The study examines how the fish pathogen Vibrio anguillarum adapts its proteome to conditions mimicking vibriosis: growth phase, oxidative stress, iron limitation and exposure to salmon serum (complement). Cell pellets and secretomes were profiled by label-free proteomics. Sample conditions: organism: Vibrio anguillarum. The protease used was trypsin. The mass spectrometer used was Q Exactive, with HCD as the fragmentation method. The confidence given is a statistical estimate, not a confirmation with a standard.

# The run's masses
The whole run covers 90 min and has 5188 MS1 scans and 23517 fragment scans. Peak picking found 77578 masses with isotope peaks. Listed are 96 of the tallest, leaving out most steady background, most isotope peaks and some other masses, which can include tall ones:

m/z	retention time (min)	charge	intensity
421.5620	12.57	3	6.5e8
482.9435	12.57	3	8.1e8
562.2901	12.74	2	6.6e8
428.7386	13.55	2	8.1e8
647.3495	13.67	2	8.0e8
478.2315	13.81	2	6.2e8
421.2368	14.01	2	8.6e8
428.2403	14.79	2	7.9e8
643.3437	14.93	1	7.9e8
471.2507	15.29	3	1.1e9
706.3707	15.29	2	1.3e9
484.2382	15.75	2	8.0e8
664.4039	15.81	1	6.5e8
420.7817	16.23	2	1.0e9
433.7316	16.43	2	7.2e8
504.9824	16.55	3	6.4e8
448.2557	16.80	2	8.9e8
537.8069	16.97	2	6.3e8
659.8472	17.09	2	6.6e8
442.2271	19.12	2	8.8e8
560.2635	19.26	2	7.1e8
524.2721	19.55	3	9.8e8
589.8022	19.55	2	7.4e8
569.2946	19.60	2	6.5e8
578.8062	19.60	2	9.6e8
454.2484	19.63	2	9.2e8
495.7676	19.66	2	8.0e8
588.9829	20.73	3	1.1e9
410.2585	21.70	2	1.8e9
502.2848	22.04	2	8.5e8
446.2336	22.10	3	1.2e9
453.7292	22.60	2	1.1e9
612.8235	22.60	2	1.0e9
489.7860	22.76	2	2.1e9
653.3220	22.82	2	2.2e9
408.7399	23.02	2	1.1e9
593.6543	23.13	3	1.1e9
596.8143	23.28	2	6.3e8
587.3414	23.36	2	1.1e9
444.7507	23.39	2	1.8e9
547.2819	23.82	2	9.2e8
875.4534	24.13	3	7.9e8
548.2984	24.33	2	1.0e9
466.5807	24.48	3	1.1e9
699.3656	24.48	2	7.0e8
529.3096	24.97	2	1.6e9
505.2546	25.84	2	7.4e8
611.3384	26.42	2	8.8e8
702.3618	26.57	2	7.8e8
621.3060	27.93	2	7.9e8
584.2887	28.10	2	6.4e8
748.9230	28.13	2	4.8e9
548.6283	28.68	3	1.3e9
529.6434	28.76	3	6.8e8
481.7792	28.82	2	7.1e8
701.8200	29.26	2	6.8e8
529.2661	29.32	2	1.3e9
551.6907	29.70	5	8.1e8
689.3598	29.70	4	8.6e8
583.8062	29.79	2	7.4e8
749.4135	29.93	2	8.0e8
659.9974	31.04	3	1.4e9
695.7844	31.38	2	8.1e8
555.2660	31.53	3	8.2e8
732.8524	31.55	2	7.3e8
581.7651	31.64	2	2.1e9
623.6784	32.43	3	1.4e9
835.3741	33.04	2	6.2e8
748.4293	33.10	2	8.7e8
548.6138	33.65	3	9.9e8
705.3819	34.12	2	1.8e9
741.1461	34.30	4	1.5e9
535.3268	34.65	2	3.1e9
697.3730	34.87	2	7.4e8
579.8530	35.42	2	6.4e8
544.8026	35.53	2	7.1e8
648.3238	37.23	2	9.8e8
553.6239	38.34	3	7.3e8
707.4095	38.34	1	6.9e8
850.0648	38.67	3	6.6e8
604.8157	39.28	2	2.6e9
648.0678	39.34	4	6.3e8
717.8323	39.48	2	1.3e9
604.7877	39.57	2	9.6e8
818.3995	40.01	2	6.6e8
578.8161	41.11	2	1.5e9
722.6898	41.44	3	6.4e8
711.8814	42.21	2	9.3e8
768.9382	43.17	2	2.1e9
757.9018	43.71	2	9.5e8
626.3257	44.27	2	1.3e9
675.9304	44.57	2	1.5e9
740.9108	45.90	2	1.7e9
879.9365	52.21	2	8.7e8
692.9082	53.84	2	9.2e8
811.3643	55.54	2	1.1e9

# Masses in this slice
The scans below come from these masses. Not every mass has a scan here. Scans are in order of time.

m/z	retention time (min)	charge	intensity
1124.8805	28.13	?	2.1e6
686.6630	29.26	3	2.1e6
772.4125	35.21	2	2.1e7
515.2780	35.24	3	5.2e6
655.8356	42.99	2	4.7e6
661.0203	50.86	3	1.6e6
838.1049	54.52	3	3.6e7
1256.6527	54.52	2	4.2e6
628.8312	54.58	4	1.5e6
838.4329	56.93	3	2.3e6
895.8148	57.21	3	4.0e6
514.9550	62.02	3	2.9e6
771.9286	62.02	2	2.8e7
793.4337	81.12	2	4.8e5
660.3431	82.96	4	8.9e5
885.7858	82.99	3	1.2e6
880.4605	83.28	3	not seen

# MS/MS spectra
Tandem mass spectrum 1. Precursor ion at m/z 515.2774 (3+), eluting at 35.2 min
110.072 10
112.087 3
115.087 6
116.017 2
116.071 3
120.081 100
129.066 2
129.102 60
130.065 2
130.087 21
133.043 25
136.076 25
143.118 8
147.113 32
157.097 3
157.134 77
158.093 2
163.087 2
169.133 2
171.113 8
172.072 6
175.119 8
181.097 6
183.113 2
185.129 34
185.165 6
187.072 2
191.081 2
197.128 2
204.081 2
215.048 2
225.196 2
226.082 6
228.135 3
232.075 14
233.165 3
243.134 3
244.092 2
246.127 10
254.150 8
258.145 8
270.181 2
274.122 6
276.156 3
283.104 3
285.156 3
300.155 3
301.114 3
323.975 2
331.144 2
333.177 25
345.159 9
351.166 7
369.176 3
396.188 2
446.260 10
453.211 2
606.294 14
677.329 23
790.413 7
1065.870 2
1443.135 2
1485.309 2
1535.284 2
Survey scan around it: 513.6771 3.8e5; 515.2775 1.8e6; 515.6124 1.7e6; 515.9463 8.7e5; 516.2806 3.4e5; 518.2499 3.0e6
Call: ALENGLGVIAC[Carbamidomethyl]IGEK (99%)
Fragment matches:
129.102,y1-H2O+
130.087,y1-NH3+
133.043,Imm-C(cam)
147.113,y1+
157.134,a2+
185.129,b2+
228.135,internal-GLG
258.145,y2-H2O+
270.181,internal-LGV
276.156,y2+
283.104,internal-ENG-H2O
285.156,internal-NGL
300.155,internal-IGE
301.114,internal-ENG
331.144,internal-C[Carbamidomethyl]IG
333.177,y3+
345.159,internal-IAC[Carbamidomethyl]
446.260,y4+
606.294,y5+
677.329,y6+
790.413,y7+

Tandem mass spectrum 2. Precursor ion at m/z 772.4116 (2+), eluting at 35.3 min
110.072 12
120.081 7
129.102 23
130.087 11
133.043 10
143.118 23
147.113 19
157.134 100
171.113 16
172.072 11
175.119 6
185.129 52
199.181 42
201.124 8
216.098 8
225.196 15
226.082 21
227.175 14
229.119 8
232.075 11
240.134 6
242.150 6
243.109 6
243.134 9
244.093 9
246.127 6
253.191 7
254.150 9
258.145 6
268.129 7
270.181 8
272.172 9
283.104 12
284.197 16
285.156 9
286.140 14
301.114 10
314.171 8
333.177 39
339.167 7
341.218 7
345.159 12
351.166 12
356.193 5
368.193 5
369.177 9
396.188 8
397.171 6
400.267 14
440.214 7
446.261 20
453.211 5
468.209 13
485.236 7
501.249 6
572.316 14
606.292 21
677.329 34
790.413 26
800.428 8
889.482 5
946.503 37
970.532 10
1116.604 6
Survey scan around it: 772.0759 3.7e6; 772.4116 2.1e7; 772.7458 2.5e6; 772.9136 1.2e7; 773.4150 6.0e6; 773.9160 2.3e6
Same neutral mass as scan 1, at another charge and at about the same time. Shared peaks include that scan's b2+, y1+, y3+, y4+, y5+, y6+ and y7+.
Call: ALENGLGVIAC[Carbamidomethyl]IGEK (99%)
Fragment matches:
129.102,y1-H2O+
130.087,y1-NH3+
133.043,Imm-C(cam)
143.118,internal-GL-CO
147.113,y1+
157.134,a2+
171.113,internal-GL
172.072,internal-NG
185.129,b2+
216.098,internal-EN-CO
226.082,internal-EN-H2O
232.075,internal-AC[Carbamidomethyl]
243.134,internal-LE
244.093,internal-EN
258.145,y2-H2O+
270.181,internal-LGV
283.104,internal-ENG-H2O
284.197,internal-VIA
285.156,internal-NGL
301.114,internal-ENG
314.171,b3+
333.177,y3+
341.218,internal-GVIA
345.159,internal-IAC[Carbamidomethyl]
446.261,y4+
468.209,b5-NH3+
485.236,b5+
606.292,y5+
677.329,y6+
790.413,y7+
889.482,y8+
946.503,y9+
1116.604,y11+

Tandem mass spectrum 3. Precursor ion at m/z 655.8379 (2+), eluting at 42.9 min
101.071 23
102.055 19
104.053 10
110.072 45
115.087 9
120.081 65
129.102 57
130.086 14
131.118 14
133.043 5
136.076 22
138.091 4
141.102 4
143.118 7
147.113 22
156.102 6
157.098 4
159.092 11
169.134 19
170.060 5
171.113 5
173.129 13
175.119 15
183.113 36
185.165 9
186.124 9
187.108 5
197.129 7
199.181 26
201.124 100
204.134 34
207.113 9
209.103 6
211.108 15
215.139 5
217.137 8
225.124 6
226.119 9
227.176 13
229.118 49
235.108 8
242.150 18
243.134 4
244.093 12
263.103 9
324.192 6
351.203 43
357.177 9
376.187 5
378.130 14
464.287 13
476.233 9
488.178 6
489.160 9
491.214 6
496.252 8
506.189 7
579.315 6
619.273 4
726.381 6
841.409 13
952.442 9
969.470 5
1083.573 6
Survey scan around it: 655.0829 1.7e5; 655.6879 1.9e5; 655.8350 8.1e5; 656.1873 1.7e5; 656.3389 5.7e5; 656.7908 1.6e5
Call: EVIQDFDIFGK (99%)
Fragment matches:
101.071,Imm-Q
102.055,a1+
120.081,Imm-F
129.102,y1-H2O+
130.086,y1-NH3+
147.113,y1+
186.124,y2-H2O+
187.108,y2-NH3+
201.124,a2+
204.134,y2+
211.108,b2-H2O+
229.118,b2+
235.108,internal-DF-CO
242.150,internal-IQ
244.093,internal-QD
263.103,internal-DF
324.192,b3-H2O+
351.203,y3+
357.177,internal-IQD
376.187,internal-FDI
378.130,internal-DFD
464.287,y4+
476.233,y8-H2O++
491.214,internal-DFDI
506.189,internal-QDFD
579.315,y5+
726.381,y6+
841.409,y7+
952.442,y8-NH3+
969.470,y8+

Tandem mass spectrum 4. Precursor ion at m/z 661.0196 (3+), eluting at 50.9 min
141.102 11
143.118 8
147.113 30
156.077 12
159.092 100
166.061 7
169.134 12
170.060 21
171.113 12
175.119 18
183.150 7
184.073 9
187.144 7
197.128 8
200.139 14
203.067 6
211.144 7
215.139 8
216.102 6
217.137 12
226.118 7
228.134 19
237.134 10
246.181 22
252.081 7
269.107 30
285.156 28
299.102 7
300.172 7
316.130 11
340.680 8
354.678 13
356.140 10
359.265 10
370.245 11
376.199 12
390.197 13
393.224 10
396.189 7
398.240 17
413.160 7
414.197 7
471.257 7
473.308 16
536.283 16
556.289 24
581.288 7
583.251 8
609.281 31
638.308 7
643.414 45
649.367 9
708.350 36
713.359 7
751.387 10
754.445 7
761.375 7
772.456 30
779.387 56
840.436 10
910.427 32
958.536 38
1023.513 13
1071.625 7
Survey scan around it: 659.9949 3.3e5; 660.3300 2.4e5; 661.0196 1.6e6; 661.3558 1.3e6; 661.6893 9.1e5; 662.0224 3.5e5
Call: MHSGPVVAMIWEGLNIVK (99%)
Fragment matches:
143.118,internal-VA-CO
147.113,y1+
159.092,Imm-W
169.134,internal-PV-CO
171.113,internal-VA
197.128,internal-PV
200.139,internal-LN-CO
228.134,internal-LN
246.181,y2+
269.107,b2+
285.156,internal-GLN
300.172,internal-IW
316.130,internal-WE
354.678,b7++
356.140,b3+
359.265,y3+
390.197,b8++
398.240,internal-GLNI
413.160,b4+
414.197,internal-EGLN
471.257,y8-NH3++
473.308,y4+
581.288,a6+
609.281,b6+
643.414,y6+
708.350,b7+
751.387,a8+
754.445,y7-H2O+
761.375,b8-H2O+
772.456,y7+
779.387,b8+
910.427,b9+
958.536,y8+
1023.513,b10+
1071.625,y9+

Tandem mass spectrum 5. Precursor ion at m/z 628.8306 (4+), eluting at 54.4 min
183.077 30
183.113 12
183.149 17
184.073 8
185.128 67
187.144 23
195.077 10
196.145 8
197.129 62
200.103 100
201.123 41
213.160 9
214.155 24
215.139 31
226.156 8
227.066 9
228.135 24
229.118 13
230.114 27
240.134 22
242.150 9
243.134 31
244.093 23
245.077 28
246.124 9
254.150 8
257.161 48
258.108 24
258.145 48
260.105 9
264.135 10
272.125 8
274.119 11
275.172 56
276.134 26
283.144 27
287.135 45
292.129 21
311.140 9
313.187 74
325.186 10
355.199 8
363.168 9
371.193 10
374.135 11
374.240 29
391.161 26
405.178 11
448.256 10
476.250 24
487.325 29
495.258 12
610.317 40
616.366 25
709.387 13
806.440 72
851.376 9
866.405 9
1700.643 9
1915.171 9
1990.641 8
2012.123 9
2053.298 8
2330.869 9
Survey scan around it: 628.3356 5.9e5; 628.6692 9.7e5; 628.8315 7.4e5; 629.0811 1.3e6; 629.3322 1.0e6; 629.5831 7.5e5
Call: LAQYFQDLSAQLTSTTQELVQK (90%)
Fragment matches:
185.128,b2+
257.161,y2-H2O+
258.145,y2-NH3+
275.172,y2+
287.135,internal-SAQ
313.187,b3+
363.168,internal-AQY
371.193,internal-QEL
374.240,y3+
391.161,internal-FQD
448.256,a4+
476.250,b4+
487.325,y4+
616.366,y5+
866.405,b7+

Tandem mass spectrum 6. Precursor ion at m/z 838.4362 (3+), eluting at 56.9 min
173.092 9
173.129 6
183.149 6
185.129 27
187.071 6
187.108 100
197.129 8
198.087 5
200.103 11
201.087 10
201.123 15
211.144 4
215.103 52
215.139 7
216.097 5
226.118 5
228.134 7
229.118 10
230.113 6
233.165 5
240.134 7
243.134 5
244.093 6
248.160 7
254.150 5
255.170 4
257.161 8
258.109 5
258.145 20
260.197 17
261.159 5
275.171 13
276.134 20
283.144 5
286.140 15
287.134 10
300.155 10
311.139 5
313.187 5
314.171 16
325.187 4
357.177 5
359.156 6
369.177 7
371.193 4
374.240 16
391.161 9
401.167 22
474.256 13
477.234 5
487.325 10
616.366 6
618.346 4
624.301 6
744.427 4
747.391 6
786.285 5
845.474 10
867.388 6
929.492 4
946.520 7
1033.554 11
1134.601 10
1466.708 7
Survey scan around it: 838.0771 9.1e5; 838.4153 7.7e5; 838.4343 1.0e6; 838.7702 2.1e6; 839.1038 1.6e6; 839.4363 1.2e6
Against scan 5, this peptide measures about 0.99 Da heavier. Recurring here: scan 5's b2+, y2+, y3+, y4+ and y5+. Shifted by that mass: scan 5's b4+ to 477.234, b7+ to 867.388.
Call: LAQ[Deamidated]YFQDLSAQLTSTTQELVQK (98%)
Fragment matches:
185.129,b2+
257.161,y2-H2O+
258.145,y2-NH3+
275.171,y2+
287.134,internal-SAQ
313.187,internal-AQL
314.171,b3+
357.177,internal-QDL
359.156,internal-TQE
371.193,internal-QEL
374.240,y3+
391.161,internal-FQD
477.234,b4+
487.325,y4+
616.366,y5+
624.301,b5+
744.427,y6+
845.474,y7+
867.388,b7+
929.492,y8-NH3+
946.520,y8+
1033.554,y9+
1134.601,y10+

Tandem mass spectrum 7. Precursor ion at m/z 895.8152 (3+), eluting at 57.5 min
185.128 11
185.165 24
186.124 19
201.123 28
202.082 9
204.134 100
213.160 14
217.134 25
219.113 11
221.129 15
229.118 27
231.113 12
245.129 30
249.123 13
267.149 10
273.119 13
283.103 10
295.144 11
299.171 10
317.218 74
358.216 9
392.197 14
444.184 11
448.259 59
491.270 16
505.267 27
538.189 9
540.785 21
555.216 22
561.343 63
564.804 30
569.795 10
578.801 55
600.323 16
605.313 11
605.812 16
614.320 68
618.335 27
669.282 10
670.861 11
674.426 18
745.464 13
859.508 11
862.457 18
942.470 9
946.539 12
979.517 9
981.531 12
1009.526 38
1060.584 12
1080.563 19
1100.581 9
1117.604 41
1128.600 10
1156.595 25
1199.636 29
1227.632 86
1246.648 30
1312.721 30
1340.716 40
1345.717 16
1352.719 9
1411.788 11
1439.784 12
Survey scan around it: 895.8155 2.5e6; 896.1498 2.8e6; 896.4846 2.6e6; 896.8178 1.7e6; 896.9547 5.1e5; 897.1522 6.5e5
Call: FTVNRPFFFAIVEGNSNAILMLGK (99%)
Fragment matches:
185.128,internal-AI
185.165,internal-IV-CO
186.124,y2-H2O+
201.123,internal-TV
202.082,internal-NS
204.134,y2+
213.160,internal-IV
217.134,internal-PF-CO
219.113,internal-FA
221.129,a2+
229.118,internal-VE
231.113,b2-H2O+
245.129,internal-PF
249.123,b2+
267.149,internal-FF-CO
273.119,internal-SNA
295.144,internal-FF
299.171,internal-NAI
317.218,y3+
358.216,internal-ILM
392.197,internal-PFF
448.259,y4+
505.267,b8++
561.343,y5+
569.795,b9-H2O++
578.801,b9++
600.323,b5-H2O+
605.313,b10-H2O++
605.812,b10-NH3++
614.320,b10++
618.335,b5+
670.861,b11++
674.426,y6+
745.464,y7+
859.508,y8+
862.457,b7+
946.539,y9+
981.531,a8+
1009.526,b8+
1060.584,y10+
1100.581,y11-NH3+
1117.604,y11+
1128.600,a9+
1156.595,b9+
1199.636,a10+
1227.632,b10+
1246.648,y12+
1312.721,a11+
1340.716,b11+
1345.717,y13+
1411.788,a12+
1439.784,b12+

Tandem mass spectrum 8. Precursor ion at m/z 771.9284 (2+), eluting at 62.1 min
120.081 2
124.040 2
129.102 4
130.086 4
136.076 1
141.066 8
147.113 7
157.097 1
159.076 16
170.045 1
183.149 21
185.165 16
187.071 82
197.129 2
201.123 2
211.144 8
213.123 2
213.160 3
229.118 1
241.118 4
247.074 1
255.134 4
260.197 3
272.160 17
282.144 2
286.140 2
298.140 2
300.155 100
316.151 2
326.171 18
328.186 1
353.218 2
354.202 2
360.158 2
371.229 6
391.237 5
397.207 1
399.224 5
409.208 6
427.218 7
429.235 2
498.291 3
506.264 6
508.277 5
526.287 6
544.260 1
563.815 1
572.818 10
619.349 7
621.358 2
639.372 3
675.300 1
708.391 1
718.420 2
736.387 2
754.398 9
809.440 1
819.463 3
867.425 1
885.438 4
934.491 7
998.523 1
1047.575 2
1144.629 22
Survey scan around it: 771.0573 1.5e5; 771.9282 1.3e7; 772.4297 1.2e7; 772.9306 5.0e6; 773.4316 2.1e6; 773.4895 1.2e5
Call: GELVPLDTVLDMIK (99%)
Fragment matches:
129.102,y1-H2O+
130.086,y1-NH3+
147.113,y1+
159.076,a2+
183.149,internal-PL-CO
185.165,internal-LV-CO
187.071,b2+
197.129,internal-VP
201.123,internal-TV
211.144,internal-PL
213.160,internal-LV
229.118,internal-LD
247.074,internal-DM
260.197,y2+
272.160,a3+
282.144,b3-H2O+
298.140,internal-DTV-H2O
300.155,b3+
316.151,internal-DTV
326.171,internal-PLD
328.186,internal-VLD
360.158,internal-LDM
371.229,a4+
391.237,y3+
399.224,b4+
427.218,internal-PLDT
429.235,internal-LDTV
506.264,y4+
526.287,internal-PLDTV
563.815,y10-H2O++
572.818,y10++
619.349,y5+
639.372,internal-PLDTVL
718.420,y6+
819.463,y7+
934.491,y8+
1047.575,y9+
1144.629,y10+

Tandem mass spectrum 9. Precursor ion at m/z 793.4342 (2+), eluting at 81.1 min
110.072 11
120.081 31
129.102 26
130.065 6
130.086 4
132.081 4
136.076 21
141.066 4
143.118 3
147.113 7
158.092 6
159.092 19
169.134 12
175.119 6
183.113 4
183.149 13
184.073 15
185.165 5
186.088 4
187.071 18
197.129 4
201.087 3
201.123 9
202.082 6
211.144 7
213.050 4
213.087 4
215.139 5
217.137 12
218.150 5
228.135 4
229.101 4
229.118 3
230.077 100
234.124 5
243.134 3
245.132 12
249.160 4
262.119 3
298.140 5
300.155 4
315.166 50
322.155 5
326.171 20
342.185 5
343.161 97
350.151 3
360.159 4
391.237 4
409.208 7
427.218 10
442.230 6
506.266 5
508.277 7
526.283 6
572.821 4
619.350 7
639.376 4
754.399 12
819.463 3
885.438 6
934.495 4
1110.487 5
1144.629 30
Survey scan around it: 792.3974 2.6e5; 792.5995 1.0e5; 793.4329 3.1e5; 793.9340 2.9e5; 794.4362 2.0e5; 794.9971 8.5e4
Against scan 8, the neutral mass is about 43.01 Da heavier. Shared peaks include that scan's y1+, y3+, y4+, y5+, y7+, y8+, y10+ and y10++. Moved by the same mass: scan 8's b2+ to 230.077, b3+ to 343.161, b4+ to 442.230.
Call: [Carbamyl]-GELVPLDTVLDMIK (85%); other (15%)
Fragment matches:
129.102,y1-H2O+
130.086,y1-NH3+
147.113,y1+
169.134,internal-VP-CO
183.113,internal-TV-H2O
183.149,internal-PL-CO
197.129,internal-VP
201.123,internal-TV
202.082,a2+
211.144,internal-PL
215.139,internal-EL-CO
217.137,internal-MI-CO
229.118,internal-LD
230.077,b2+
243.134,internal-EL
245.132,internal-MI
315.166,a3+
326.171,internal-PLD
343.161,b3+
360.159,internal-LDM
391.237,y3+
427.218,internal-PLDT
442.230,b4+
506.266,y4+
572.821,y10++
619.350,y5+
639.376,internal-PLDTVL
819.463,y7+
934.495,y8+
1144.629,y10+

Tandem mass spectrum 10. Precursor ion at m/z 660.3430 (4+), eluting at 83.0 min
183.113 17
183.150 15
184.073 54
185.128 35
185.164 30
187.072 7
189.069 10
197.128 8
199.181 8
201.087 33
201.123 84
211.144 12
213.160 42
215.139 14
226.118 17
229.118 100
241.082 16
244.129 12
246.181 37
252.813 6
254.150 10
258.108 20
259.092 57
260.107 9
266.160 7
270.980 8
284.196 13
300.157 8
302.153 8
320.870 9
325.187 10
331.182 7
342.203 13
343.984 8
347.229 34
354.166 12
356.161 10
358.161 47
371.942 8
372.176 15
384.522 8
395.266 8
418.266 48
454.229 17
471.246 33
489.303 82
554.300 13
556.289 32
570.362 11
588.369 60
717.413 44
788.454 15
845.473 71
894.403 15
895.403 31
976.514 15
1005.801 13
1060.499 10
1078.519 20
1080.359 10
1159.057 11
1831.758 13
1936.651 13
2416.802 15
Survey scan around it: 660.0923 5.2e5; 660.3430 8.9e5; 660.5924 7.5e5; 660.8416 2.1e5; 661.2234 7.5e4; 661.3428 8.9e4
Call: GPGTSFEFALAIVEELMGAEVAATVK as its M+1 isotope (90%)
Fragment matches:
201.123,y4-NH3++
226.118,internal-AAT-H2O
244.129,internal-AAT
246.181,y2+
258.108,internal-GAE
260.107,internal-MGA
284.196,internal-AIV
300.157,internal-AEV
302.153,internal-LMG
342.203,internal-IVE
347.229,y3+
354.166,internal-EEL-H2O
358.161,internal-VEE
372.176,internal-EEL
418.266,y4+
471.246,internal-IVEE
489.303,y5+
570.362,y6-H2O+
588.369,y6+
717.413,y7+
788.454,y8+
845.473,y9+
894.403,b9+
895.403,b9+ M+1
976.514,y10+
1078.519,b11+

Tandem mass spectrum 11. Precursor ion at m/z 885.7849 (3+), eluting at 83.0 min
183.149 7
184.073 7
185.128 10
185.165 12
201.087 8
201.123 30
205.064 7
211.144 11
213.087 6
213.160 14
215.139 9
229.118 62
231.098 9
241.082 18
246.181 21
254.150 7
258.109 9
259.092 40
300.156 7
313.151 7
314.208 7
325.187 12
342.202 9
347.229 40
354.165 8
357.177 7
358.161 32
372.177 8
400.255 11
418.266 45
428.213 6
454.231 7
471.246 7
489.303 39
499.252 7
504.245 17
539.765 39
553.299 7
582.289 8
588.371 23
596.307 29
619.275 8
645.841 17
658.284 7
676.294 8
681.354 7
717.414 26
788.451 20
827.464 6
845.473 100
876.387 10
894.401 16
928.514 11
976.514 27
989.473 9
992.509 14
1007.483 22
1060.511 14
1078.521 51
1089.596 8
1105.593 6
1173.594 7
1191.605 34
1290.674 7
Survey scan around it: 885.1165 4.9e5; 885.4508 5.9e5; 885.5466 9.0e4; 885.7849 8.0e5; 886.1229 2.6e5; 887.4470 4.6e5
Call: GPGTSFEFALAIVEELM[Oxidation]GAEVAATVK as its M+2 isotope (90%)
Fragment matches:
185.128,internal-AL
185.165,internal-IV-CO
201.087,internal-AE
201.123,y4-NH3++
205.064,internal-M[Oxidation]G
213.160,internal-IV
229.118,internal-VE
231.098,internal-EE-CO
241.082,internal-EE-H2O
246.181,y2+
258.109,internal-GAE
259.092,internal-EE
300.156,internal-AEV
313.151,b4+
342.202,internal-IVE
347.229,y3+
354.165,internal-EEL-H2O
357.177,internal-GAEV
358.161,internal-VEE
372.177,internal-EEL
400.255,y4-H2O+
418.266,y4+
471.246,internal-IVEE
489.303,y5+
553.299,y11++
588.371,y6+
619.275,internal-PGTSFE
658.284,b7-H2O+
676.294,b7+
717.414,y7+
788.451,y8+
827.464,y9-H2O+
845.473,y9+
876.387,b9-H2O+
894.401,b9+
928.514,y10-CH4SO+
989.473,b10-H2O+
992.509,y10+
1007.483,b10+
1060.511,b11-H2O+
1078.521,b11+
1105.593,y11+
1173.594,b12-H2O+
1191.605,b12+
1290.674,b13+

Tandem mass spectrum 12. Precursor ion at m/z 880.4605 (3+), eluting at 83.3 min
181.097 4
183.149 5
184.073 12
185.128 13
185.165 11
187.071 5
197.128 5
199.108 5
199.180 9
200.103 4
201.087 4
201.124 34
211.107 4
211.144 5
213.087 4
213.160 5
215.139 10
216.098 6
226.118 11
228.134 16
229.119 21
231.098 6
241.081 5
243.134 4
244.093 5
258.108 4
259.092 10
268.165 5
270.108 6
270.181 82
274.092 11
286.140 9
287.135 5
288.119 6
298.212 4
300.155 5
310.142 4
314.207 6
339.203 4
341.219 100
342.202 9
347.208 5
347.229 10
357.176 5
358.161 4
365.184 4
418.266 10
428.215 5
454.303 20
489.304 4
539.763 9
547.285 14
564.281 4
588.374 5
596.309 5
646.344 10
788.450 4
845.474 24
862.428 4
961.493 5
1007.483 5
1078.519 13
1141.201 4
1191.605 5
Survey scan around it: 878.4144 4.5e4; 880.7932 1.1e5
Call: GPGTSFEFALAIVEELMGAEVAATVK as its M+2 isotope (90%)
Fragment matches:
201.124,y4-NH3++
347.229,y3+
418.266,y4+
489.304,y5+
588.374,y6+
788.450,y8+
845.474,y9+
1007.483,b10+
1078.519,b11+
1191.605,b12+

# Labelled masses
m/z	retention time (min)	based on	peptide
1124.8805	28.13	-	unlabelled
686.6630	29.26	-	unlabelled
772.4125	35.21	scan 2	ALENGLGVIAC[Carbamidomethyl]IGEK
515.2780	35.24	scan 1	ALENGLGVIAC[Carbamidomethyl]IGEK
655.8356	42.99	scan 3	EVIQDFDIFGK
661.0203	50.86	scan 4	MHSGPVVAMIWEGLNIVK
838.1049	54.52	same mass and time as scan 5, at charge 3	LAQYFQDLSAQLTSTTQELVQK
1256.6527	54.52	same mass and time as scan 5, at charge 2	LAQYFQDLSAQLTSTTQELVQK
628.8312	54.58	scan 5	LAQYFQDLSAQLTSTTQELVQK
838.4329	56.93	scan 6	LAQ[Deamidated]YFQDLSAQLTSTTQELVQK
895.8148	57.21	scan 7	FTVNRPFFFAIVEGNSNAILMLGK
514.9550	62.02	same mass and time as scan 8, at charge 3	GELVPLDTVLDMIK
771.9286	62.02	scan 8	GELVPLDTVLDMIK
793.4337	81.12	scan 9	[Carbamyl]-GELVPLDTVLDMIK
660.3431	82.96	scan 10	GPGTSFEFALAIVEELMGAEVAATVK as its M+1 isotope
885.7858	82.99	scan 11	GPGTSFEFALAIVEELM[Oxidation]GAEVAATVK as its M+2 isotope
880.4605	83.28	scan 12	GPGTSFEFALAIVEELMGAEVAATVK as its M+2 isotope